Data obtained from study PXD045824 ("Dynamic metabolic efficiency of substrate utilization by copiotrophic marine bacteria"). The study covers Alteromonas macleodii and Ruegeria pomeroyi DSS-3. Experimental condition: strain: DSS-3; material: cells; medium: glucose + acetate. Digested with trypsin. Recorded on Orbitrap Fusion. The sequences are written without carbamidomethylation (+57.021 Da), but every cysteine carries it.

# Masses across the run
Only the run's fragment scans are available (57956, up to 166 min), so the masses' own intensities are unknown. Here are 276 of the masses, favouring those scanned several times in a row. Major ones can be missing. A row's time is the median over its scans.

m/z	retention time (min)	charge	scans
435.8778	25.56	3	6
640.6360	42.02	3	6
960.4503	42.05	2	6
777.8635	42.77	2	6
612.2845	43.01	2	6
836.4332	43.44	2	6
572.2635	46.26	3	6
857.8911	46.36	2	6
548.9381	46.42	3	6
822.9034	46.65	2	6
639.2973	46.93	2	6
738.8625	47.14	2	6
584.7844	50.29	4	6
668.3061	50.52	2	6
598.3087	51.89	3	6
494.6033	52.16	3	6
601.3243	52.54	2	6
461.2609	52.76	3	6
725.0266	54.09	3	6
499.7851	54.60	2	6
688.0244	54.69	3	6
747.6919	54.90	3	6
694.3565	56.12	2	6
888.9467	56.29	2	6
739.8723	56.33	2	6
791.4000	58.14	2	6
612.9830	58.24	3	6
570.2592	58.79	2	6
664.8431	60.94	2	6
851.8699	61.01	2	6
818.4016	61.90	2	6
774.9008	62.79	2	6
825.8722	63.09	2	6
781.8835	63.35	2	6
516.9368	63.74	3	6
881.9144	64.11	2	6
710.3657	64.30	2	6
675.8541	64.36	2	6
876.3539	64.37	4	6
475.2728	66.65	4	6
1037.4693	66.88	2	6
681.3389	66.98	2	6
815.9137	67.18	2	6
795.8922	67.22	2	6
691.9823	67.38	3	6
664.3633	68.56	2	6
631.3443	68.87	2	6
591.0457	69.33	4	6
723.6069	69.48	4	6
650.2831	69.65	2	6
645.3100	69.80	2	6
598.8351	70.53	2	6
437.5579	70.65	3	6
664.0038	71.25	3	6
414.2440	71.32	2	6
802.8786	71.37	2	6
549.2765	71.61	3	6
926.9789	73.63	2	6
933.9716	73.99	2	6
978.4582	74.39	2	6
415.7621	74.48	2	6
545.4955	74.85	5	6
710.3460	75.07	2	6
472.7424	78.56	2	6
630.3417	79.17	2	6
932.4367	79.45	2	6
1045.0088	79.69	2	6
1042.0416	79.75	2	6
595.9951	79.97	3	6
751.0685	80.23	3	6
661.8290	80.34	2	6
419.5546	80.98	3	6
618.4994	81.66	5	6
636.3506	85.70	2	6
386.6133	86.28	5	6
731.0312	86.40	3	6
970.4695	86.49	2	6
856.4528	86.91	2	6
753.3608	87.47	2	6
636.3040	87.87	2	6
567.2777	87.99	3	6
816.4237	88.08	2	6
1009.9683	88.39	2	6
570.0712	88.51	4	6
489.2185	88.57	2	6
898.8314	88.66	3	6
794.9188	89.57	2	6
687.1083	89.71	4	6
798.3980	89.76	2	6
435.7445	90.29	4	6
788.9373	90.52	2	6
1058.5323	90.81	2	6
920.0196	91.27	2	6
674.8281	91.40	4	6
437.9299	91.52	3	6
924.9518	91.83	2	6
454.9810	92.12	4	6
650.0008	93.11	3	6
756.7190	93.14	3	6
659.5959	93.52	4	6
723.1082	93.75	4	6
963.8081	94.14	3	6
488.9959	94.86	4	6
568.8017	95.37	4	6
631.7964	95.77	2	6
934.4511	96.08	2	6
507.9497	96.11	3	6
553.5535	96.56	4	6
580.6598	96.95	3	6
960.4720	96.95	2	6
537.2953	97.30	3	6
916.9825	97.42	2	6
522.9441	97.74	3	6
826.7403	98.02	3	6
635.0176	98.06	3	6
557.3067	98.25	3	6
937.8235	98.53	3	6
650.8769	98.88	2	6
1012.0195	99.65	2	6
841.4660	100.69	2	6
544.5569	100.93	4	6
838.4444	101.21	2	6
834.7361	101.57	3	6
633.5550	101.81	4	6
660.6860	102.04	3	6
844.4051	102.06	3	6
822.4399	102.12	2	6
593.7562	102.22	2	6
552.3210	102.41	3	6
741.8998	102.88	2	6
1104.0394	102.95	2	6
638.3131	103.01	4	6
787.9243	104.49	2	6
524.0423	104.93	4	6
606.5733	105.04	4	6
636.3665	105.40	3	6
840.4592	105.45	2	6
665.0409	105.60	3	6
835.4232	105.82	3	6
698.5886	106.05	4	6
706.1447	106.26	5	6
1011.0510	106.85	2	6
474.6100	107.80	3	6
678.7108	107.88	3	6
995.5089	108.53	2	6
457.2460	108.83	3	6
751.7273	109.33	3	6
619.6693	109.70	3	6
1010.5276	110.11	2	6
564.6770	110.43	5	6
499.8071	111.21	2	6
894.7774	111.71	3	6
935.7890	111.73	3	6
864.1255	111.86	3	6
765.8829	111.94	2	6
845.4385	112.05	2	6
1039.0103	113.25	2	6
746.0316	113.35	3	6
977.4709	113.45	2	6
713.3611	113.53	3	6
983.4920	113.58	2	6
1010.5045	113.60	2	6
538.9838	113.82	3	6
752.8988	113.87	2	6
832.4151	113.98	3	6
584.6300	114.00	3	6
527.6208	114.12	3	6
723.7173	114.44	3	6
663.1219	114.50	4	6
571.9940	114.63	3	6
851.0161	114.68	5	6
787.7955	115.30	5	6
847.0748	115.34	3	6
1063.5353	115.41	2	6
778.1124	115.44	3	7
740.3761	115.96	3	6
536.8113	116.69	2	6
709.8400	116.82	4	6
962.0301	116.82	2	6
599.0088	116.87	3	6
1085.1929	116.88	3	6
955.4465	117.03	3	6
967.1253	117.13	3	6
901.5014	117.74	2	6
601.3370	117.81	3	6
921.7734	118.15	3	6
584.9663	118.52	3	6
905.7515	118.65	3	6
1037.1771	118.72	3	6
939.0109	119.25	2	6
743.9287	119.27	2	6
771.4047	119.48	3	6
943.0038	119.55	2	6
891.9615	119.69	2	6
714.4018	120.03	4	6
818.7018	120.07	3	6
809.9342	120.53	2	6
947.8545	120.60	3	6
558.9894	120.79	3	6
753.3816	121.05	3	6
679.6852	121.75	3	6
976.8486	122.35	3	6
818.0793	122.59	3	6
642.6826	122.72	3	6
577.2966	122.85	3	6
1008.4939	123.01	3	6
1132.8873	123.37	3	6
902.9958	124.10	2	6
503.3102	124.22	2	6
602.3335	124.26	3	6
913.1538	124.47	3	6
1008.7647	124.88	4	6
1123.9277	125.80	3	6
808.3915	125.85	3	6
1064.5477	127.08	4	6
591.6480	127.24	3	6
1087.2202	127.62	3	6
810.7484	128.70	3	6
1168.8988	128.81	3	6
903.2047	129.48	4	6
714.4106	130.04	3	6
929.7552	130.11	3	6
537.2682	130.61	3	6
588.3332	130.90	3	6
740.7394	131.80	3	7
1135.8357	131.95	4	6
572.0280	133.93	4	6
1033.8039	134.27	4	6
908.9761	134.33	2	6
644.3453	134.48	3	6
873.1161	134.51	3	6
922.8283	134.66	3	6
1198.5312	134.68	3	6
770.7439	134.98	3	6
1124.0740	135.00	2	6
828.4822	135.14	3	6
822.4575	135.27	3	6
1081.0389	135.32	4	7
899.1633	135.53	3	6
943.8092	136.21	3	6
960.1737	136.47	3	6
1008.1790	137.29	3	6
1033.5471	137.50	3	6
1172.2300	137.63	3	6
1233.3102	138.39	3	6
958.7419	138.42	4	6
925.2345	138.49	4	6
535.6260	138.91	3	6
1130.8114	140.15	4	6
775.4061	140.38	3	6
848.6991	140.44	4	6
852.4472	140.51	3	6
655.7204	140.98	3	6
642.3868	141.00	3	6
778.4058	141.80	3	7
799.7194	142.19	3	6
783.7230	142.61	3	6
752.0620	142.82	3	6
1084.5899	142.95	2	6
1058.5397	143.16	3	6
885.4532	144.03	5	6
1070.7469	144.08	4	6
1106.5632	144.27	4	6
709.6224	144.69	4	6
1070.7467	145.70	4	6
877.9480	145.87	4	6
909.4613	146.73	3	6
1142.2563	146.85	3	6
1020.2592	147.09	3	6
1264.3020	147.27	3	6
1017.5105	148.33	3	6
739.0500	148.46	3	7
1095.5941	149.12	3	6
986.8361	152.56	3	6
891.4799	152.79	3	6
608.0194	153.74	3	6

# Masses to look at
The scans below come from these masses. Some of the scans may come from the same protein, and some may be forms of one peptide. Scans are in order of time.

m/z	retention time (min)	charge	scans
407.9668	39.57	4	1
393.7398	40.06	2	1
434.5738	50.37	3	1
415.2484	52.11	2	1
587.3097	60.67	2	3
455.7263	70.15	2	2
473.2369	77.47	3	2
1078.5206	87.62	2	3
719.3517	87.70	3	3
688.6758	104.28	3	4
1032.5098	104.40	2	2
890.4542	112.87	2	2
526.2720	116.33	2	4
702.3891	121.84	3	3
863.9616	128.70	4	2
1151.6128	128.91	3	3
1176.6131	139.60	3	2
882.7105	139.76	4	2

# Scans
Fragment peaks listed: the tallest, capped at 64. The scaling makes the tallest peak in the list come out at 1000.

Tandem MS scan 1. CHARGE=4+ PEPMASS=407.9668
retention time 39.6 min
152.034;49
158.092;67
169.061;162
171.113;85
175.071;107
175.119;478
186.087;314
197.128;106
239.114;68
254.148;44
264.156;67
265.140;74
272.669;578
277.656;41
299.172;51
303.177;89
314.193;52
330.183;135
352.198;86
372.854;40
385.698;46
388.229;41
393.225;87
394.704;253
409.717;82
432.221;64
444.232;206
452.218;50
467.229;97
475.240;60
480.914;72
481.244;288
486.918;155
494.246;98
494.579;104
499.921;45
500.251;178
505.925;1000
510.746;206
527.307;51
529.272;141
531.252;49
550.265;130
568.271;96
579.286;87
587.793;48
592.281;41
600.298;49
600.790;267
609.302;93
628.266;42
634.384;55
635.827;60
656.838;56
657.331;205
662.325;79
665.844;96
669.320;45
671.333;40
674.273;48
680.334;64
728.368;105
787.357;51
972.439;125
Explained peaks:
m/z 158.092: y1-NH3
m/z 171.113: b2
m/z 175.119: y1
m/z 186.087: internal GQ
m/z 264.156: y4-NH3^2
m/z 272.669: y4^2
m/z 299.172: b3
m/z 314.193: y2-NH3
m/z 330.183: y5^2
m/z 372.854: y9^3
m/z 385.698: y6-H2O^2
m/z 394.704: y6^2
m/z 444.232: y11^3
m/z 452.218: y7^2
m/z 486.918: y12^3
m/z 505.925: y13^3
m/z 527.307: y4-NH3
m/z 550.265: y9-NH3^2
m/z 600.790: y10-NH3^2
m/z 609.302: y10^2
m/z 656.838: y11-H2O^2
m/z 657.331: y11-NH3^2
m/z 665.844: y11^2
Potential peptides:
  LGQLTGRDEDNVRR	99%
Protein: Carbamoyl phosphate synthase large chain (carB, Q5LUX9)

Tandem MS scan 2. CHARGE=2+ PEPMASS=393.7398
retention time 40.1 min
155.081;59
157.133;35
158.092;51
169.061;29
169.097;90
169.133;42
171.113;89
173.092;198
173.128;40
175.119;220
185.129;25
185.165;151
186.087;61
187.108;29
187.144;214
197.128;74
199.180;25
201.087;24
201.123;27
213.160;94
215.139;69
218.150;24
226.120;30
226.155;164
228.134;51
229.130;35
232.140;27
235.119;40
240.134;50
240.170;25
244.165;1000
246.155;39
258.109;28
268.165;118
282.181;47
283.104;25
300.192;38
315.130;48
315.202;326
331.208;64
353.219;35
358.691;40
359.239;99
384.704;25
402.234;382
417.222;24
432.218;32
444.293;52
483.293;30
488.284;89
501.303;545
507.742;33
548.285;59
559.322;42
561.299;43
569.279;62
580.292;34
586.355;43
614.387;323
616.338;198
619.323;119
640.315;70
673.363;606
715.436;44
Explained peaks:
m/z 155.081: b2-H2O
m/z 169.097: internal AP
m/z 173.092: b2
m/z 185.165: internal IV-CO
m/z 187.108: internal VS
m/z 187.144: internal TI-CO
m/z 197.128: internal TI-H2O
m/z 213.160: internal IV
m/z 215.139: internal TI
m/z 226.155: y2-H2O
m/z 244.165: y2
m/z 268.165: b3-H2O
m/z 282.181: internal IVS-H2O
m/z 300.192: internal IVS
m/z 315.202: y3
m/z 402.234: y4
m/z 483.293: y5-H2O
m/z 501.303: y5
m/z 614.387: y6
m/z 715.436: y7
Potential peptides:
  ATIVSAPK	99%
Protein: Carbamoyl phosphate synthase large chain (carB, Q5LUX9)
Likely also present: LGGAEIAR, charge 2, m/z 393.73; its peaks: b2 171.113, y1 175.119, b3 228.134, y2 246.155, y3 359.239, y4 488.284, y5 559.322, y6 616.338, y7 673.363

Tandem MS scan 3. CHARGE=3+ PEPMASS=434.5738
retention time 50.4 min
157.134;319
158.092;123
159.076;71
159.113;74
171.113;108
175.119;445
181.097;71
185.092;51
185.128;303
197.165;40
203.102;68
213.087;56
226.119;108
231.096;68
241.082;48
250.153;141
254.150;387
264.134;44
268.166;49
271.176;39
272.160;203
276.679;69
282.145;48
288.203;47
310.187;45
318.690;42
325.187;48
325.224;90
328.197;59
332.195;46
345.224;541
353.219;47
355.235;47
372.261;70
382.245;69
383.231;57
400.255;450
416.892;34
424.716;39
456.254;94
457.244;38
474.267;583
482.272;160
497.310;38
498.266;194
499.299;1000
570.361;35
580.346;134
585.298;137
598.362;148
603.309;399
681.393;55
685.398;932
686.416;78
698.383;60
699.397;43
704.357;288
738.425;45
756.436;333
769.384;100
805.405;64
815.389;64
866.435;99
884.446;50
Explained peaks:
m/z 158.092: y1-NH3
m/z 175.119: y1
m/z 254.150: internal TGL-H2O
m/z 268.166: internal GLP
m/z 271.176: y2-NH3
m/z 272.160: internal TGL
m/z 288.203: y2
m/z 328.197: y3-NH3
m/z 345.224: y3
m/z 372.261: a4
m/z 382.245: b4-H2O
m/z 383.231: b4-NH3
m/z 400.255: b4
m/z 456.254: y4-H2O
m/z 457.244: y4-NH3
m/z 474.267: y4
m/z 497.310: b5
m/z 580.346: b6-H2O
m/z 585.298: y5-H2O
m/z 603.309: y5
m/z 681.393: b7-H2O
m/z 699.397: b7
m/z 704.357: y6
m/z 805.405: y7
m/z 884.446: y8-H2O
Potential peptides:
  KTGLPTTEEGLR	99%
Protein: Carbamoyl phosphate synthase large chain (carB, Q5LUX9)

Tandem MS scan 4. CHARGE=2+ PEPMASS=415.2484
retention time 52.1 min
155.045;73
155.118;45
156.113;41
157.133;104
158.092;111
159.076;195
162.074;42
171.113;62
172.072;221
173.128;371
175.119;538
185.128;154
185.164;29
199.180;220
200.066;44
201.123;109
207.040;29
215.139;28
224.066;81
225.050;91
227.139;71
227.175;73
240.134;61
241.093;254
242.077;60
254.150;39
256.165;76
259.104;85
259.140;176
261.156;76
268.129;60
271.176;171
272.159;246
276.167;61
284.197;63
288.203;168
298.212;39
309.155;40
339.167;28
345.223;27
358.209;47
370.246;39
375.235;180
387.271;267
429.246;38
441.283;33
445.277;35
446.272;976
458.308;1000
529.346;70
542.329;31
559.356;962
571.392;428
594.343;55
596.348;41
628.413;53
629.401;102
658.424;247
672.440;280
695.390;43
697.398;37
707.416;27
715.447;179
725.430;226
Explained peaks:
m/z 155.045: b2-NH3
m/z 158.092: y1-NH3
m/z 172.072: b2
m/z 175.119: y1
m/z 241.093: b3-H2O
m/z 242.077: b3-NH3
m/z 254.150: internal SIA-H2O
m/z 259.104: b3
m/z 271.176: y2-NH3
m/z 272.159: internal SIA
m/z 284.197: internal IAV
m/z 288.203: y2
m/z 370.246: y3-NH3
m/z 387.271: y3
m/z 441.283: y4-NH3
m/z 458.308: y4
m/z 571.392: y5
m/z 658.424: y6
m/z 715.447: y7
Potential peptides:
  NGSIAVLR	99%
Protein: Carbamoyl phosphate synthase large chain (carB, Q5LUX9)

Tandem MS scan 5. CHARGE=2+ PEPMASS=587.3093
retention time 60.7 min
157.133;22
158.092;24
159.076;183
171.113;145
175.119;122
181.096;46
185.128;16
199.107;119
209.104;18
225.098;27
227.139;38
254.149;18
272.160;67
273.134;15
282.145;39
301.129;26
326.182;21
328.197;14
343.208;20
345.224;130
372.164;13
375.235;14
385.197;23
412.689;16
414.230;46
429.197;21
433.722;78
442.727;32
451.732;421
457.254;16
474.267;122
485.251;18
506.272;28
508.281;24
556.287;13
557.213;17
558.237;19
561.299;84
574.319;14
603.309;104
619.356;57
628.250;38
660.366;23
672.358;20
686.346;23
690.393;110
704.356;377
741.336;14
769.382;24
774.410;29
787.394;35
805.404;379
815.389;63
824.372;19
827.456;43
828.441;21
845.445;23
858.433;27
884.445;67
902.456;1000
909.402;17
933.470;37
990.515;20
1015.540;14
Compared with scan 3, this peptide measures about 128.10 Da lighter. Recurring here: that scan's y1, y3, y4, y5, y6 and y7. Shifted by that mass: scan 3's b4 to 272.160 (b3 here).
Explained peaks:
m/z 158.092: y1-NH3
m/z 159.076: b2
m/z 171.113: internal GL
m/z 175.119: y1
m/z 181.096: internal PT-H2O
m/z 199.107: internal PT
m/z 254.149: b3-H2O
m/z 272.160: b3
m/z 328.197: y3-NH3
m/z 345.224: y3
m/z 429.197: internal PTTE
m/z 442.727: y8-H2O^2
m/z 451.732: y8^2
m/z 474.267: y4
m/z 558.237: internal PTTEE
m/z 603.309: y5
m/z 686.346: y6-H2O
m/z 704.356: y6
m/z 787.394: y7-H2O
m/z 805.404: y7
m/z 884.445: y8-H2O
m/z 902.456: y8
m/z 1015.540: y9
Potential peptides:
  TGLPTTEEGLR	99%
Protein: Carbamoyl phosphate synthase large chain (carB, Q5LUX9)

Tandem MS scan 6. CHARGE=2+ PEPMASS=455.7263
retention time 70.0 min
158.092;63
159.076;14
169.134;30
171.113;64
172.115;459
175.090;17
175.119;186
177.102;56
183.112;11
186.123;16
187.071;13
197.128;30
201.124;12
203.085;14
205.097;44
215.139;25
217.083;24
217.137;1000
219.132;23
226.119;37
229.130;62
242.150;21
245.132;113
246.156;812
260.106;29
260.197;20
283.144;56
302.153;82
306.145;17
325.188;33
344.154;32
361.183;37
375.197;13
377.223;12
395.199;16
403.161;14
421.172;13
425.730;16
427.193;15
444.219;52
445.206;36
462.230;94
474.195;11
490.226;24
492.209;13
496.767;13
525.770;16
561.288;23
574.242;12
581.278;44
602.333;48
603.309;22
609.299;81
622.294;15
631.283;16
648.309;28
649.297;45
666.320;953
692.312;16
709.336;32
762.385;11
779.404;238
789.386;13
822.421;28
Explained peaks:
m/z 158.092: y1-NH3
m/z 159.076: internal DA-CO
m/z 175.119: y1
m/z 177.102: internal GF-CO
m/z 187.071: internal DA
m/z 205.097: internal GF
m/z 217.083: internal TD
m/z 217.137: a2
m/z 229.130: y2-NH3
m/z 245.132: b2
m/z 246.156: y2
m/z 302.153: b3
m/z 306.145: internal GFT
m/z 344.154: y3-NH3
m/z 361.183: y3
m/z 421.172: internal GFTD
m/z 444.219: y4-H2O
m/z 445.206: y4-NH3
m/z 462.230: y4
m/z 609.299: y5
m/z 648.309: y6-H2O
m/z 649.297: y6-NH3
m/z 666.320: y6
m/z 762.385: y7-NH3
m/z 779.404: y7
Potential peptides:
  MLGFTDAR	99%
Protein: Carbamoyl phosphate synthase large chain (carB, Q5LUX9)
Likely also present: GIAMGLIQHGPDR, charge 3, m/z 455.57; its peaks: b2 171.113, b3 242.150, y5 581.278, y6 709.336, y7 822.421

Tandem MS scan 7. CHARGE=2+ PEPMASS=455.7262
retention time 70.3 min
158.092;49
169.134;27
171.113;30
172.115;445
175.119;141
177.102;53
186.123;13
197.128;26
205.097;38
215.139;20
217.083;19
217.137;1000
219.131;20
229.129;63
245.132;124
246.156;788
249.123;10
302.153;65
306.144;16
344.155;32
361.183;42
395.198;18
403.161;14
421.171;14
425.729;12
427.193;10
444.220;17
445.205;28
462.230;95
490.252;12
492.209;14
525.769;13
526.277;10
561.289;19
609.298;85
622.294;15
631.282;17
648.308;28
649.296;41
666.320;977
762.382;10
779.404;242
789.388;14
Same precursor as scan 6 and at about the same time. Recurring here: scan 6's b3, y1, y2, y3, y4, y5, y6 and y7.
Explained peaks:
m/z 158.092: y1-NH3
m/z 171.113: internal LG
m/z 175.119: y1
m/z 177.102: internal GF-CO
m/z 205.097: internal GF
m/z 217.083: internal TD
m/z 217.137: a2
m/z 229.129: y2-NH3
m/z 245.132: b2
m/z 246.156: y2
m/z 249.123: internal FT
m/z 302.153: b3
m/z 306.144: internal GFT
m/z 344.155: y3-NH3
m/z 361.183: y3
m/z 421.171: internal GFTD
m/z 444.220: y4-H2O
m/z 445.205: y4-NH3
m/z 462.230: y4
m/z 609.298: y5
m/z 648.308: y6-H2O
m/z 649.296: y6-NH3
m/z 666.320: y6
m/z 762.382: y7-NH3
m/z 779.404: y7
Potential peptides:
  MLGFTDAR	99%
Protein: Carbamoyl phosphate synthase large chain (carB, Q5LUX9)

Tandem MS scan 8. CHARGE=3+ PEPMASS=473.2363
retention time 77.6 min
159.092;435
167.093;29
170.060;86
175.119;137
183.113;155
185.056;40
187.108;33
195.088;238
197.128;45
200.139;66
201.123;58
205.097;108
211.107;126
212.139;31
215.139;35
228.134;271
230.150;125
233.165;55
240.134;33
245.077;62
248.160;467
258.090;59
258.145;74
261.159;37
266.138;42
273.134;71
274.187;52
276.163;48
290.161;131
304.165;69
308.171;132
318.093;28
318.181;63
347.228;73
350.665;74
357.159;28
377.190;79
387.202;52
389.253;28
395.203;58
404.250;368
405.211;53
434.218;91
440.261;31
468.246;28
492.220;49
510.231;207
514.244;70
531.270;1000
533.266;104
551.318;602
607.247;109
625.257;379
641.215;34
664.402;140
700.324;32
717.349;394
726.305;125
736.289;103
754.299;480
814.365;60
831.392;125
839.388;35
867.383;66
Explained peaks:
m/z 167.093: a2
m/z 183.113: internal LS-H2O
m/z 195.088: b2
m/z 201.123: internal LS
m/z 205.097: internal FG
m/z 230.150: y2-H2O
m/z 233.165: internal IF-CO
m/z 240.134: internal GLS-H2O
m/z 245.077: internal DE
m/z 248.160: y2
m/z 258.145: internal GLS
m/z 261.159: internal IF
m/z 276.163: y5^2
m/z 290.161: b3-H2O
m/z 304.165: internal FGV
m/z 308.171: b3
m/z 318.093: internal SDD
m/z 318.181: internal IFG
m/z 347.228: y3
m/z 377.190: b4-H2O
m/z 395.203: b4
m/z 404.250: y4
m/z 405.211: internal FGVT
m/z 492.220: b5-H2O
m/z 510.231: b5
m/z 551.318: y5
m/z 607.247: b6-H2O
m/z 625.257: b6
m/z 664.402: y6
m/z 726.305: a7
m/z 736.289: b7-H2O
m/z 754.299: b7
m/z 839.388: a8
m/z 867.383: b8
Potential peptides:
  HGLSDDEIFGVTK	99%
Protein: Carbamoyl phosphate synthase large chain (carB, Q5LUX9)
Likely also present: LNWPCVR, charge 2, m/z 472.74; its peaks: y1 175.119, b2 228.134, y2 274.187, y3 434.218, y4 531.270, y5 717.349, y6 831.392

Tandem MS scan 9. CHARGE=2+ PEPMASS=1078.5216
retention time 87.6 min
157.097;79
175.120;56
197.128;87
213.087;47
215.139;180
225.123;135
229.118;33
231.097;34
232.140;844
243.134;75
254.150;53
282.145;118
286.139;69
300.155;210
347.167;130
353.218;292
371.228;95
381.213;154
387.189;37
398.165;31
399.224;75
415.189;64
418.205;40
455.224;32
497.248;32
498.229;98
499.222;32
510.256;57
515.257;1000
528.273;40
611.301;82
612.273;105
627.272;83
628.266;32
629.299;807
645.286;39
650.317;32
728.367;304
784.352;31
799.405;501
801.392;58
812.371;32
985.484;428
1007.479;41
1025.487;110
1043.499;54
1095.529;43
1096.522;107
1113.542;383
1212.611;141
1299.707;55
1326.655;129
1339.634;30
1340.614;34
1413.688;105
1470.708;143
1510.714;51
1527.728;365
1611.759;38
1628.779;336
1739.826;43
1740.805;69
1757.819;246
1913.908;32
Explained peaks:
m/z 157.097: internal GV
m/z 175.120: y1
m/z 213.087: internal ET-H2O
m/z 215.139: a2
m/z 225.123: b2-H2O
m/z 229.118: internal VE
m/z 231.097: internal ET
m/z 232.140: y2
m/z 243.134: b2
m/z 282.145: b3-H2O
m/z 286.139: internal GVE
m/z 300.155: b3
m/z 347.167: y3
m/z 371.228: a4
m/z 381.213: b4-H2O
m/z 387.189: internal GVET
m/z 398.165: internal NPAD
m/z 399.224: b4
m/z 418.205: y4
m/z 497.248: y5-H2O
m/z 498.229: y5-NH3
m/z 510.256: b5-H2O
m/z 515.257: y5
m/z 611.301: b6-H2O
m/z 612.273: y6-NH3
m/z 629.299: y6
m/z 728.367: y7
m/z 799.405: y8
m/z 812.371: b9-H2O
m/z 985.484: y9
m/z 1025.487: b11-H2O
m/z 1043.499: b11
m/z 1095.529: y10-H2O
m/z 1096.522: y10-NH3
m/z 1113.542: y10
m/z 1212.611: y11
m/z 1326.655: y12
m/z 1339.634: b13-H2O
m/z 1340.614: b13-NH3
m/z 1413.688: y13
m/z 1470.708: y14
m/z 1510.714: b15-NH3
m/z 1611.759: y16-NH3
m/z 1628.779: y16
m/z 1740.805: y17-NH3
m/z 1757.819: y17
m/z 1913.908: y19
Potential peptides:
  EIGVETGGSNVQWAVNPADGR	99%
Protein: Carbamoyl phosphate synthase large chain (carB, Q5LUX9)

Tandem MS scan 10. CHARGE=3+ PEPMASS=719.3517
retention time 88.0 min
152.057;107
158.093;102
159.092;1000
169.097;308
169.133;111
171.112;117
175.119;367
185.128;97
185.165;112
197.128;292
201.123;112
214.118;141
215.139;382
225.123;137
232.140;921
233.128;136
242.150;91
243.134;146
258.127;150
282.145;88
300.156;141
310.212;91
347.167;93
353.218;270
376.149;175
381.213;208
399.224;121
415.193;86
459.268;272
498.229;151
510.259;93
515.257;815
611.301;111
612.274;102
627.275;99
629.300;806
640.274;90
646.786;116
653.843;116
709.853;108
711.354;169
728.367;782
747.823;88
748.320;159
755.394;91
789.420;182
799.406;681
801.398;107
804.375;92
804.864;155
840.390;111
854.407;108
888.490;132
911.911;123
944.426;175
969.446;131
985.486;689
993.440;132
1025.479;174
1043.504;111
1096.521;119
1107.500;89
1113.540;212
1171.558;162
The same neutral mass as scan 9, at another charge and at about the same time. The peaks in common include scan 9's y2, y3, y5, y6, y7, y8, y9 and y10.
Explained peaks:
m/z 158.093: y1-NH3
m/z 159.092: imm(W)
m/z 169.097: internal PA
m/z 171.112: internal IG
m/z 175.119: y1
m/z 214.118: internal NV
m/z 215.139: a2
m/z 225.123: b2-H2O
m/z 232.140: y2
m/z 243.134: b2
m/z 282.145: b3-H2O
m/z 300.156: b3
m/z 347.167: y3
m/z 381.213: b4-H2O
m/z 399.224: b4
m/z 498.229: y5-NH3
m/z 510.259: b5-H2O
m/z 515.257: y5
m/z 611.301: b6-H2O
m/z 612.274: y6-NH3
m/z 629.300: y6
m/z 728.367: y7
m/z 799.406: y8
m/z 944.426: b10
m/z 985.486: y9
m/z 1043.504: b11
m/z 1096.521: y10-NH3
m/z 1113.540: y10
m/z 1171.558: b12
Potential peptides:
  EIGVETGGSNVQWAVNPADGR	99%
Protein: Carbamoyl phosphate synthase large chain (carB, Q5LUX9)

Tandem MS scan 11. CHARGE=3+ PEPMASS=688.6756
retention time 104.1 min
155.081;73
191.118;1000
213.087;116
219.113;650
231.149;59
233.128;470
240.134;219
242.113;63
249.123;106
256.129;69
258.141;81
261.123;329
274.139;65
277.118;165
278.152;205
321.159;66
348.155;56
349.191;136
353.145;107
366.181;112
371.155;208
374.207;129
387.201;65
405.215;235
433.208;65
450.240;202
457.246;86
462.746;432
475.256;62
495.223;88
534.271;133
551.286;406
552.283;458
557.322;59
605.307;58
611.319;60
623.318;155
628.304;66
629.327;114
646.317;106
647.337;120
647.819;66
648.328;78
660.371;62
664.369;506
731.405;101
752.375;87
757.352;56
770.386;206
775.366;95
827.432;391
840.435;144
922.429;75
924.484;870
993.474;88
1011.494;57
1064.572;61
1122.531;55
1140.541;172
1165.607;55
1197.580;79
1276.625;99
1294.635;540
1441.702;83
Explained peaks:
m/z 155.081: internal PG
m/z 191.118: a2
m/z 219.113: b2
m/z 242.113: internal PGS
m/z 249.123: internal FE-CO
m/z 256.129: internal TTA-H2O
m/z 261.123: y2-NH3
m/z 274.139: internal TTA
m/z 277.118: internal FE
m/z 278.152: y2
m/z 348.155: internal AFE
m/z 349.191: y3
m/z 366.181: b3
m/z 371.155: internal PGSE
m/z 374.207: internal PYL
m/z 405.215: y7-H2O^2
m/z 433.208: y4-NH3
m/z 450.240: y4
m/z 462.746: y8^2
m/z 475.256: internal PYLT
m/z 495.223: b4
m/z 551.286: y5
m/z 552.283: internal FEKF
m/z 605.307: b5-H2O
m/z 623.318: b5
m/z 647.337: y6-NH3
m/z 647.819: y12^2
m/z 664.369: y6
m/z 752.375: b6-H2O
m/z 770.386: b6
m/z 827.432: y7
m/z 924.484: y8
m/z 993.474: b9-H2O
m/z 1011.494: b9
m/z 1122.531: b10-H2O
m/z 1140.541: b10
m/z 1197.580: y11
m/z 1276.625: y12-H2O
m/z 1294.635: y12
m/z 1441.702: y13
Potential peptides:
  FAFEKFPGSEPYLTTAMK	99%
Protein: Carbamoyl phosphate synthase large chain (carB, Q5LUX9)

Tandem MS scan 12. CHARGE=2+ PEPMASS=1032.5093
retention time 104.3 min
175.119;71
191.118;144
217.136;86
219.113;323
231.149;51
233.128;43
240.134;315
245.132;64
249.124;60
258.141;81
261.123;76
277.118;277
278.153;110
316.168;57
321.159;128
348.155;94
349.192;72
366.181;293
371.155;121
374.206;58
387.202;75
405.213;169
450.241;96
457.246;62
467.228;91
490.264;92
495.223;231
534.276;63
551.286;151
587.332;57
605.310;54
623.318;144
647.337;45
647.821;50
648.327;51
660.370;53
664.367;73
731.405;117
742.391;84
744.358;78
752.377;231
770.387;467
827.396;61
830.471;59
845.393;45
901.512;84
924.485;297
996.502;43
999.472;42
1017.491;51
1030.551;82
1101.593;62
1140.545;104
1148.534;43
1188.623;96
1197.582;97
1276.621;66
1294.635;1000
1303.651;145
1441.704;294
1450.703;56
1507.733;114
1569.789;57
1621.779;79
Same neutral mass as scan 11, in a different charge state and at about the same time. Recurring here: scan 11's y4, y5, y6, y8, y11, y12, y12^2 and y13.
Explained peaks:
m/z 191.118: a2
m/z 219.113: b2
m/z 249.124: internal FE-CO
m/z 261.123: y2-NH3
m/z 277.118: internal FE
m/z 278.153: y2
m/z 348.155: internal AFE
m/z 349.192: y3
m/z 366.181: b3
m/z 371.155: internal PGSE
m/z 374.206: internal PYL
m/z 387.202: internal FEK-H2O
m/z 405.213: internal FEK
m/z 450.241: y4
m/z 467.228: a4
m/z 495.223: b4
m/z 551.286: y5
m/z 605.310: b5-H2O
m/z 623.318: b5
m/z 647.337: y6-NH3
m/z 647.821: y12^2
m/z 648.327: y12^2 iso1
m/z 664.367: y6
m/z 742.391: a6
m/z 752.377: b6-H2O
m/z 770.387: b6
m/z 924.485: y8
m/z 1140.545: b10
m/z 1197.582: y11
m/z 1276.621: y12-H2O
m/z 1294.635: y12
m/z 1441.704: y13
m/z 1569.789: y14
Potential peptides:
  FAFEKFPGSEPYLTTAMK	99%
Protein: Carbamoyl phosphate synthase large chain (carB, Q5LUX9)
Likely also present: MLAENGFDSAEAVAAVSVER, charge 2, m/z 1033.50; its peaks: y1 175.119, b2 245.132, b3 316.168, y4 490.264, y6 660.370, y7 731.405, y8 830.471, y9 901.512, y10 1030.551, y11 1101.593, y12 1188.623, y13 1303.651, y15 1507.733, y16 1621.779

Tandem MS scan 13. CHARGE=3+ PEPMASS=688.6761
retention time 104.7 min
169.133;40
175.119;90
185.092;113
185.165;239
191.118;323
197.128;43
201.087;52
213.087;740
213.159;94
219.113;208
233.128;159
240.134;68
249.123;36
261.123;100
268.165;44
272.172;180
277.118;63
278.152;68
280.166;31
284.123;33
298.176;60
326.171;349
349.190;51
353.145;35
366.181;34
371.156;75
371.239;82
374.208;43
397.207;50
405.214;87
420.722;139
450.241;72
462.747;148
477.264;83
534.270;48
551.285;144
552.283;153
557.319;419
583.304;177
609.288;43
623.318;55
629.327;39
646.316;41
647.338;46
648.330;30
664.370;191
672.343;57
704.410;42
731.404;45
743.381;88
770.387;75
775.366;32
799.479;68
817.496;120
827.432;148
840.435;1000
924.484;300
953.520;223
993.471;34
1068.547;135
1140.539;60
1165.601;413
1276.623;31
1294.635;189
The same precursor as scan 11. The peaks in common include that scan's y3, y4, y5, y6, y7, y8, y8^2 and y12.
Explained peaks:
m/z 191.118: a2
m/z 219.113: b2
m/z 261.123: y2-NH3
m/z 278.152: y2
m/z 349.190: y3
m/z 366.181: b3
m/z 371.156: internal PGSE
m/z 374.208: internal PYL
m/z 405.214: y7-H2O^2
m/z 450.241: y4
m/z 462.747: y8^2
m/z 551.285: y5
m/z 552.283: internal FEKF
m/z 623.318: b5
m/z 647.338: y6-NH3
m/z 664.370: y6
m/z 770.387: b6
m/z 827.432: y7
m/z 924.484: y8
m/z 1140.539: b10
m/z 1276.623: y12-H2O
m/z 1294.635: y12
Potential peptides:
  FAFEKFPGSEPYLTTAMK	99%
Protein: Carbamoyl phosphate synthase large chain (carB, Q5LUX9)
Likely also present: IVPDLPADWPVR, charge 2, m/z 689.38; its peaks: y1 175.119, b2 213.159, y3 371.239, y4 557.319, y5 672.343, y6 743.381, y7 840.435, y8 953.520, y9 1068.547, y10 1165.601

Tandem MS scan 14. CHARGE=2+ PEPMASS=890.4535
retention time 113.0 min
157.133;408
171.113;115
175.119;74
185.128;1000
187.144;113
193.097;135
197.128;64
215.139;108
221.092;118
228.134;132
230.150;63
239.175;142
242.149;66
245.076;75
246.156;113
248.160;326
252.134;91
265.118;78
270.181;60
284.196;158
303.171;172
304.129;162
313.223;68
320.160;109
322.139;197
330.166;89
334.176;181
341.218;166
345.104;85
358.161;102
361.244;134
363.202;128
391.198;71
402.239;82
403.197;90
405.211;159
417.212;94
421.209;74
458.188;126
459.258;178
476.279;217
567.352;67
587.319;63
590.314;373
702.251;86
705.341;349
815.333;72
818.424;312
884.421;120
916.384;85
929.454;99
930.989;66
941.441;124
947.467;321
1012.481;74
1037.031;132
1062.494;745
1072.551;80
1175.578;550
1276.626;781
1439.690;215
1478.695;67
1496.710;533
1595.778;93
Explained peaks:
m/z 157.133: a2
m/z 171.113: internal AV
m/z 185.128: b2
m/z 187.144: internal TL-CO
m/z 193.097: internal GY-CO
m/z 197.128: internal TL-H2O
m/z 215.139: internal TL
m/z 221.092: internal GY
m/z 228.134: internal AVG
m/z 230.150: y2-H2O
m/z 245.076: internal DE
m/z 248.160: y2
m/z 265.118: internal YT
m/z 284.196: b3
m/z 304.129: internal GYT-H2O
m/z 313.223: a4
m/z 320.160: internal VGY
m/z 322.139: internal GYT
m/z 330.166: internal TLD
m/z 341.218: b4
m/z 345.104: internal DND
m/z 358.161: internal LDE
m/z 361.244: y3
m/z 391.198: internal AVGY
m/z 421.209: internal VGYT
m/z 458.188: internal LDND
m/z 587.319: b6-H2O
m/z 590.314: y5
m/z 705.341: y6
m/z 818.424: y7
m/z 929.454: y8-H2O
m/z 947.467: y8
m/z 1062.494: y9
m/z 1175.578: y10
m/z 1276.626: y11
m/z 1439.690: y12
m/z 1478.695: y13-H2O
m/z 1496.710: y13
m/z 1595.778: y14
Potential peptides:
  LAVGYTLDELDNDITK	99%
Protein: Carbamoyl phosphate synthase large chain (carB, Q5LUX9)

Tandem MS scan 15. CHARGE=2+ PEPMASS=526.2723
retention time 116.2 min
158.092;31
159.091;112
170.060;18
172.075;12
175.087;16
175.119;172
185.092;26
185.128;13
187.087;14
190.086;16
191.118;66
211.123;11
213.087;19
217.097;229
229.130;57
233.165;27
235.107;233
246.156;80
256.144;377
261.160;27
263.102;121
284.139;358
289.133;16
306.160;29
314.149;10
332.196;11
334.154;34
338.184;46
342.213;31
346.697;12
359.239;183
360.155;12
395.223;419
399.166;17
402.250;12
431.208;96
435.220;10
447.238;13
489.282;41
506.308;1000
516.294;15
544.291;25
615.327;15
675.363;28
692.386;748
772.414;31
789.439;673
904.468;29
Explained peaks:
m/z 158.092: y1-NH3
m/z 159.091: imm(W)
m/z 175.119: y1
m/z 185.092: internal DP-CO
m/z 185.128: internal LA
m/z 213.087: internal DP
m/z 229.130: y2-NH3
m/z 233.165: internal FL-CO
m/z 235.107: a2
m/z 246.156: y2
m/z 256.144: internal PW-CO
m/z 261.160: internal FL
m/z 263.102: b2
m/z 284.139: internal PW
m/z 306.160: internal WF-CO
m/z 332.196: internal FLA
m/z 334.154: internal WF
m/z 338.184: y5-NH3^2
m/z 342.213: y3-NH3
m/z 346.697: y5^2
m/z 359.239: y3
m/z 360.155: b3
m/z 395.223: y6^2
m/z 399.166: internal DPW
m/z 431.208: internal PWF
m/z 447.238: internal WFL
m/z 489.282: y4-NH3
m/z 506.308: y4
m/z 544.291: internal PWFL
m/z 615.327: internal PWFLA
m/z 675.363: y5-NH3
m/z 692.386: y5
m/z 772.414: y6-NH3
m/z 789.439: y6
m/z 904.468: y7
Potential peptides:
  FDPWFLAR	99%
Protein: Carbamoyl phosphate synthase large chain (carB, Q5LUX9)

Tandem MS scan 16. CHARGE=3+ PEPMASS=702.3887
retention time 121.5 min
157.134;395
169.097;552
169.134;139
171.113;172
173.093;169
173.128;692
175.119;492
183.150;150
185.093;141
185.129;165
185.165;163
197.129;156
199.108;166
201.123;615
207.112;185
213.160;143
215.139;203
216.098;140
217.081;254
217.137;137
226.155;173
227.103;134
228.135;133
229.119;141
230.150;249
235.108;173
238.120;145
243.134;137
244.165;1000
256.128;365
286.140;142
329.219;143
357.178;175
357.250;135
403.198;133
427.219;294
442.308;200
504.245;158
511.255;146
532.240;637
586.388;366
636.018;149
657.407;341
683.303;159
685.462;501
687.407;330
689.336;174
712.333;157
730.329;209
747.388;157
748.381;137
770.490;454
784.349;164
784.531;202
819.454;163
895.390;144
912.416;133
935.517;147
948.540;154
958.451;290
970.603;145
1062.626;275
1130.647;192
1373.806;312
Explained peaks:
m/z 173.128: a2
m/z 201.123: b2
m/z 226.155: y2-H2O
m/z 238.120: internal PAS-H2O
m/z 244.165: y2
m/z 256.128: internal PAS
m/z 329.219: internal VTK
m/z 357.178: internal TPAS
m/z 357.250: y3
m/z 403.198: internal PASF
m/z 427.219: internal PTID
m/z 532.240: internal PASFE
m/z 586.388: y5
m/z 685.462: y6
m/z 687.407: y12^2
m/z 784.531: y7
m/z 1062.626: y9
m/z 1373.806: y12
Potential peptides:
  VTPASFEPTIDYVVTKIPK	90%
Protein: Carbamoyl phosphate synthase large chain (carB, Q5LUX9)

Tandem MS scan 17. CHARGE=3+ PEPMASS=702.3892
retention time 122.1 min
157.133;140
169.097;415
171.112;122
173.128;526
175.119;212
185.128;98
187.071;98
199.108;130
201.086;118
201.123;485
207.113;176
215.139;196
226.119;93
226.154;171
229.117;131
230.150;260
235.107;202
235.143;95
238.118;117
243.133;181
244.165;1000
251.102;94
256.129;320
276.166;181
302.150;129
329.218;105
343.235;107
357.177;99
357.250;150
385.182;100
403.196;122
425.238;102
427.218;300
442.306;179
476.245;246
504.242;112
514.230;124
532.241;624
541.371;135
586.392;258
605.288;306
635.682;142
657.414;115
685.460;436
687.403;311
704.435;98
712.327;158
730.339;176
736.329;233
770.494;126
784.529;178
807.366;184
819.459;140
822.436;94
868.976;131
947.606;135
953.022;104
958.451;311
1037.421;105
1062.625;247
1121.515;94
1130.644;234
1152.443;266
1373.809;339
The same precursor as scan 16. Shared peaks include that scan's y2, y3, y5, y6, y7, y9, y12 and y12^2.
Explained peaks:
m/z 173.128: a2
m/z 201.123: b2
m/z 226.154: y2-H2O
m/z 238.118: internal PAS-H2O
m/z 244.165: y2
m/z 256.129: internal PAS
m/z 329.218: internal VTK
m/z 343.235: y6^2
m/z 357.177: internal TPAS
m/z 357.250: y3
m/z 403.196: internal PASF
m/z 427.218: internal PTID
m/z 442.306: internal VTKI
m/z 532.241: internal PASFE
m/z 586.392: y5
m/z 635.682: y17^3
m/z 685.460: y6
m/z 687.403: y12^2
m/z 784.529: y7
m/z 868.976: y15^2
m/z 953.022: y17^2
m/z 1062.625: y9
m/z 1373.809: y12
Potential peptides:
  VTPASFEPTIDYVVTKIPK	99%
Protein: Carbamoyl phosphate synthase large chain (carB, Q5LUX9)
Likely also present: ELVTPFGLVDDDAMEAETR, charge 3, m/z 703.33; its peaks: y1 175.119, b2 243.133, y2 276.166, y4 476.245, y5 605.288, y6 736.329, y7 807.366, y9 1037.421, y10 1152.443

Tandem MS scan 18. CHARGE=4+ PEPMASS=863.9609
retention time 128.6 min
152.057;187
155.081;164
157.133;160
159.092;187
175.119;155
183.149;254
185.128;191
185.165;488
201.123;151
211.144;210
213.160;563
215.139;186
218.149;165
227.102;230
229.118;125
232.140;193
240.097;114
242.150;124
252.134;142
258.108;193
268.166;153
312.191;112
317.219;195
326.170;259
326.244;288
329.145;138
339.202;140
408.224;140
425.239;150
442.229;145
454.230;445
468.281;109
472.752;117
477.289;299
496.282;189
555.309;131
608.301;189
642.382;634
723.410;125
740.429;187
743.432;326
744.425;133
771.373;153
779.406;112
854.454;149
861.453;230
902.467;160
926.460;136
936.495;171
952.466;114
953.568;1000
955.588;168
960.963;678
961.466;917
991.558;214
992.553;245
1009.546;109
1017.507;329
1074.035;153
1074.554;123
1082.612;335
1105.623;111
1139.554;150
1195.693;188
Explained peaks:
m/z 185.165: a2
m/z 201.123: y2-NH3
m/z 213.160: b2
m/z 218.149: y2
m/z 242.150: internal GLA
m/z 258.108: internal ADA
m/z 268.166: internal PGL
m/z 312.191: internal PIT
m/z 317.219: y3
m/z 326.170: internal PEV
m/z 326.244: b3
m/z 339.202: internal PGLA
m/z 425.239: internal PEVV
m/z 454.230: internal PGLAD
m/z 468.281: y9-H2O^2
m/z 477.289: y9^2
m/z 642.382: y6
m/z 723.410: b7-NH3
m/z 740.429: b7
m/z 743.432: y7
m/z 953.568: y9
m/z 991.558: b10-H2O
m/z 992.553: b10-H2O iso1
m/z 1082.612: y10
m/z 1105.623: b11-NH3
m/z 1195.693: y11
Potential peptides:
  VILVNSNPATIMTDPGLADATYIEPITPEVVAK	90%
Protein: Carbamoyl phosphate synthase large chain (carB, Q5LUX9)

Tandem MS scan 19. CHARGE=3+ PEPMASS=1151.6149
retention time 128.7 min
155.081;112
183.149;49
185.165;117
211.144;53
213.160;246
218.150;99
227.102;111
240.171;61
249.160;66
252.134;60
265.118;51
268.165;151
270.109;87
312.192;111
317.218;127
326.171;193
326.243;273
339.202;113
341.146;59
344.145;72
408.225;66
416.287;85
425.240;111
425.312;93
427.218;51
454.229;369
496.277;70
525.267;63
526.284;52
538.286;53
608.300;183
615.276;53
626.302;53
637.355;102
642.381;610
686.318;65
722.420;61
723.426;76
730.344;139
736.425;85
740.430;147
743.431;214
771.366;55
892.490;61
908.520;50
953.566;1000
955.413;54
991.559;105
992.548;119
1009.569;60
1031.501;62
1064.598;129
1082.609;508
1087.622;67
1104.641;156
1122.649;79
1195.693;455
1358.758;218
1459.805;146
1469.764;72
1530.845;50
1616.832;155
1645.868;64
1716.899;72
The same neutral mass as scan 18, in a different charge state and at about the same time. Recurring here: that scan's b7, y2, y3, y6, y7, y9, y10 and y11.
Explained peaks:
m/z 155.081: internal PG
m/z 183.149: internal PI-CO
m/z 185.165: a2
m/z 211.144: internal PI
m/z 213.160: b2
m/z 218.150: y2
m/z 227.102: internal EP
m/z 265.118: internal TY
m/z 268.165: internal PGL
m/z 270.109: internal DPG
m/z 312.192: internal PIT
m/z 317.218: y3
m/z 326.171: internal PEV
m/z 326.243: b3
m/z 339.202: internal PGLA
m/z 416.287: y4
m/z 425.240: internal PEVV
m/z 425.312: b4
m/z 427.218: internal TPEV
m/z 454.229: internal PGLAD
m/z 496.277: internal PEVVA
m/z 525.267: internal PGLADA
m/z 538.286: internal PITPE
m/z 637.355: internal PITPEV
m/z 642.381: y6
m/z 722.420: b7-H2O
m/z 740.430: b7
m/z 743.431: y7
m/z 908.520: b9
m/z 953.566: y9
m/z 991.559: b10-H2O
m/z 1009.569: b10
m/z 1064.598: y10-H2O
m/z 1082.609: y10
m/z 1104.641: b11-H2O
m/z 1122.649: b11
m/z 1195.693: y11
m/z 1358.758: y12
m/z 1459.805: y13
m/z 1469.764: b14
m/z 1530.845: y14
m/z 1645.868: y15
m/z 1716.899: y16
Potential peptides:
  VILVNSNPATIMTDPGLADATYIEPITPEVVAK	99%
Protein: Carbamoyl phosphate synthase large chain (carB, Q5LUX9)

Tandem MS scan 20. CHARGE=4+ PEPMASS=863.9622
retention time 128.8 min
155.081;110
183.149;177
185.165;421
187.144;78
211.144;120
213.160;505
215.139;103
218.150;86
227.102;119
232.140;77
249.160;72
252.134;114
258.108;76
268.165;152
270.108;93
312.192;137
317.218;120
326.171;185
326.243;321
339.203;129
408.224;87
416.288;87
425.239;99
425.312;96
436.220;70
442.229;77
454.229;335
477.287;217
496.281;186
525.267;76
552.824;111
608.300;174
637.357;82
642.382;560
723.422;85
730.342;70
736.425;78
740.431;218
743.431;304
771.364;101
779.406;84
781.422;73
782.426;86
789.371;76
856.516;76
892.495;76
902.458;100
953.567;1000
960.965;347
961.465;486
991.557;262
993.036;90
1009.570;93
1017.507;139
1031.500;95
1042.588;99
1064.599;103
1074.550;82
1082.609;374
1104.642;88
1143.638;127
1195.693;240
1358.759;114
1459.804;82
Same neutral mass as scan 19, in a different charge state and at about the same time. Shared peaks include scan 19's y4, y6, y7, y9, y10, y11, y12 and y13.
Explained peaks:
m/z 155.081: internal PG
m/z 183.149: internal PI-CO
m/z 185.165: a2
m/z 187.144: internal TI-CO
m/z 211.144: internal PI
m/z 213.160: b2
m/z 215.139: internal TI
m/z 218.150: y2
m/z 227.102: internal EP
m/z 258.108: internal ADA
m/z 268.165: internal PGL
m/z 270.108: internal DPG
m/z 312.192: internal PIT
m/z 317.218: y3
m/z 326.171: internal PEV
m/z 326.243: b3
m/z 339.203: internal PGLA
m/z 416.288: y4
m/z 425.239: internal PEVV
m/z 425.312: b4
m/z 454.229: internal PGLAD
m/z 477.287: y9^2
m/z 525.267: internal PGLADA
m/z 637.357: internal PITPEV
m/z 642.382: y6
m/z 740.431: b7
m/z 743.431: y7
m/z 856.516: y8
m/z 953.567: y9
m/z 991.557: b10-H2O
m/z 1009.570: b10
m/z 1064.599: y10-H2O
m/z 1082.609: y10
m/z 1104.642: b11-H2O
m/z 1195.693: y11
m/z 1358.759: y12
m/z 1459.804: y13
Potential peptides:
  VILVNSNPATIMTDPGLADATYIEPITPEVVAK	99%
Protein: Carbamoyl phosphate synthase large chain (carB, Q5LUX9)

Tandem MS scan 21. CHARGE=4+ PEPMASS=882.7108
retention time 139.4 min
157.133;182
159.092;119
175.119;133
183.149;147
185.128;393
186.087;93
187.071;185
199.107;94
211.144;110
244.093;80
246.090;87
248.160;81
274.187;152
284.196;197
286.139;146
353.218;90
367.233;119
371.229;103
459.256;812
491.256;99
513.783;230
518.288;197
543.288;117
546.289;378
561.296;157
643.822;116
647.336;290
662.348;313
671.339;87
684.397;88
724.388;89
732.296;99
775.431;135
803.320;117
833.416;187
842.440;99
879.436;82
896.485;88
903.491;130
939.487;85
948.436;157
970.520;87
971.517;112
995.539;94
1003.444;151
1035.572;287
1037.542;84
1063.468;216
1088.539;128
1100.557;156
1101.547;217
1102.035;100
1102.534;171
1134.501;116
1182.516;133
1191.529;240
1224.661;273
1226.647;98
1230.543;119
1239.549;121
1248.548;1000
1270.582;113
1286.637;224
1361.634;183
Against scan 14, the neutral mass is about 1747.92 Da heavier. Recurring here: scan 14's b2, b3 and y2.
Explained peaks:
m/z 157.133: a2
m/z 185.128: b2
m/z 248.160: y2
m/z 284.196: b3
m/z 518.288: y9^2
m/z 647.336: y11-H2O^2
m/z 724.388: y6
m/z 1035.572: y9
m/z 1100.557: b21-NH3^2
Potential peptides:
  LAVGYTLDELDNDITKVTPASFEPTIDYVVTK	60%
Protein: Carbamoyl phosphate synthase large chain (carB, Q5LUX9), if the peptide is right
Likely also present: IAVSLAEGTQMNAIGGADDWTSPGGTK, charge 3, m/z 883.09; its peaks: b4 371.229, y5 459.256, y6 546.289, y8 833.416, y9 948.436, b10 970.520, y10 1063.468, y11 1134.501, y12 1191.529, y13 1248.548, b13 1286.637, y14 1361.634

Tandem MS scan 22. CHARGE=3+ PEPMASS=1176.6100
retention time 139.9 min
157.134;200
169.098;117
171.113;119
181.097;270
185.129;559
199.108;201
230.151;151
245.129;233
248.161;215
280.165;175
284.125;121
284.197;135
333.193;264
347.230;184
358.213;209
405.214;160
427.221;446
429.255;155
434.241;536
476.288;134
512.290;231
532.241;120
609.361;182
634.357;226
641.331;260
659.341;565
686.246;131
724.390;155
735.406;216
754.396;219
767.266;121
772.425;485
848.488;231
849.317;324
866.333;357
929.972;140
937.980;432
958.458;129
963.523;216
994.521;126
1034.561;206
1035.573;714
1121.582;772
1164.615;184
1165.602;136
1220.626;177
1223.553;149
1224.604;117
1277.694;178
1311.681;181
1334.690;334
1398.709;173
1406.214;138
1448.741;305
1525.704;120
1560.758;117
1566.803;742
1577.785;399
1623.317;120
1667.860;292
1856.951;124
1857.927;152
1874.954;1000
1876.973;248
Compared with scan 14, this peptide measures about 1747.92 Da heavier. Recurring here: that scan's b2, b3 and y2.
Explained peaks:
m/z 157.134: a2
m/z 185.129: b2
m/z 230.151: y2-H2O
m/z 248.161: y2
m/z 284.197: b3
m/z 347.230: y3
m/z 427.221: internal PTID
m/z 532.241: internal PASFE
m/z 609.361: y5
m/z 724.390: y6
m/z 1035.573: y9
m/z 1164.615: y10
m/z 1311.681: y11
m/z 1398.709: y12
m/z 1566.803: y14
m/z 1667.860: y15
Potential peptides:
  LAVGYTLDELDNDITKVTPASFEPTIDYVVTK	90%
Protein: Carbamoyl phosphate synthase large chain (carB, Q5LUX9)

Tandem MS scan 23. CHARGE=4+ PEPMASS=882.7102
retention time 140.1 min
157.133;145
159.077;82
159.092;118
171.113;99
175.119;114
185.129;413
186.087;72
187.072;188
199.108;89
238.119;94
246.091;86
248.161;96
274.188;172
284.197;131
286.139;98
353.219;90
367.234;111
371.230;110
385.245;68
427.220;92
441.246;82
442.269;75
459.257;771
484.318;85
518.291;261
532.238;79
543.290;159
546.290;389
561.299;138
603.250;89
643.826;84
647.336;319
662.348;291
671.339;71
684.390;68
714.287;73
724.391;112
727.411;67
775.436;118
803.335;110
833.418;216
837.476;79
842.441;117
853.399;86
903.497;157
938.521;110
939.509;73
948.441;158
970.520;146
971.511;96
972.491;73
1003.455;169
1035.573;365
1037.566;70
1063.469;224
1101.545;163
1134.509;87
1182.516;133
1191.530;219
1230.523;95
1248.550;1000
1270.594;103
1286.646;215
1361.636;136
Same neutral mass as scan 22, in a different charge state and at about the same time. Recurring here: that scan's b2, b3, y2, y6 and y9.
Explained peaks:
m/z 157.133: a2
m/z 185.129: b2
m/z 248.161: y2
m/z 284.197: b3
m/z 427.220: internal PTID
m/z 518.291: y9^2
m/z 532.238: internal PASFE
m/z 647.336: y11-H2O^2
m/z 724.391: y6
m/z 837.476: y7
m/z 938.521: y8
m/z 1035.573: y9
Potential peptides:
  LAVGYTLDELDNDITKVTPASFEPTIDYVVTK	60%
Protein: Carbamoyl phosphate synthase large chain (carB, Q5LUX9), if the peptide is right
Likely also present: IAVSLAEGTQMNAIGGADDWTSPGGTK, charge 3, m/z 883.09; its peaks: b4 371.230, y5 459.257, y6 546.290, b7 684.390, y8 833.418, y9 948.441, b10 970.520, y10 1063.469, y11 1134.509, y12 1191.530, y13 1248.550, b13 1286.646, y14 1361.636

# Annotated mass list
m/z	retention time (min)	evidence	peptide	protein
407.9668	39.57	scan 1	LGQLTGRDEDNVRR	carB
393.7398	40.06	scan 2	ATIVSAPK	carB
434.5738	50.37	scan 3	KTGLPTTEEGLR	carB
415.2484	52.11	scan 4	NGSIAVLR	carB
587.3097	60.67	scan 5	TGLPTTEEGLR	carB
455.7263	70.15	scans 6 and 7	MLGFTDAR	carB
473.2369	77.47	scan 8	HGLSDDEIFGVTK	carB
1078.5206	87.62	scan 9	EIGVETGGSNVQWAVNPADGR	carB
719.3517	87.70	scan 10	EIGVETGGSNVQWAVNPADGR	carB
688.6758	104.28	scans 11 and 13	FAFEKFPGSEPYLTTAMK	carB
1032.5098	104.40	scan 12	FAFEKFPGSEPYLTTAMK	carB
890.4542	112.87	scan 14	LAVGYTLDELDNDITK	carB
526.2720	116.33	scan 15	FDPWFLAR	carB
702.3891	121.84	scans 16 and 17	VTPASFEPTIDYVVTKIPK	carB
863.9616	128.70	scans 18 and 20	VILVNSNPATIMTDPGLADATYIEPITPEVVAK	carB
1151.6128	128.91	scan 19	VILVNSNPATIMTDPGLADATYIEPITPEVVAK	carB
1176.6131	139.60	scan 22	LAVGYTLDELDNDITKVTPASFEPTIDYVVTK	carB
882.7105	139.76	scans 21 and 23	LAVGYTLDELDNDITKVTPASFEPTIDYVVTK (uncertain)	carB, if the peptide is right

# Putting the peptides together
- Scans 1, 2, 3, 4, 5, 6, 7, 8, 9, 10, 11, 12, 13, 14, 15, 16, 17, 18, 19, 20 and 22: 14 peptides of Carbamoyl phosphate synthase large chain (carB, Q5LUX9). These scans cover residues 44-76, 146-153, 279-307, 339-391, 467-487, 500-511 and 515-536 of its 1122 residues. Scans 21 and 23 may belong here too.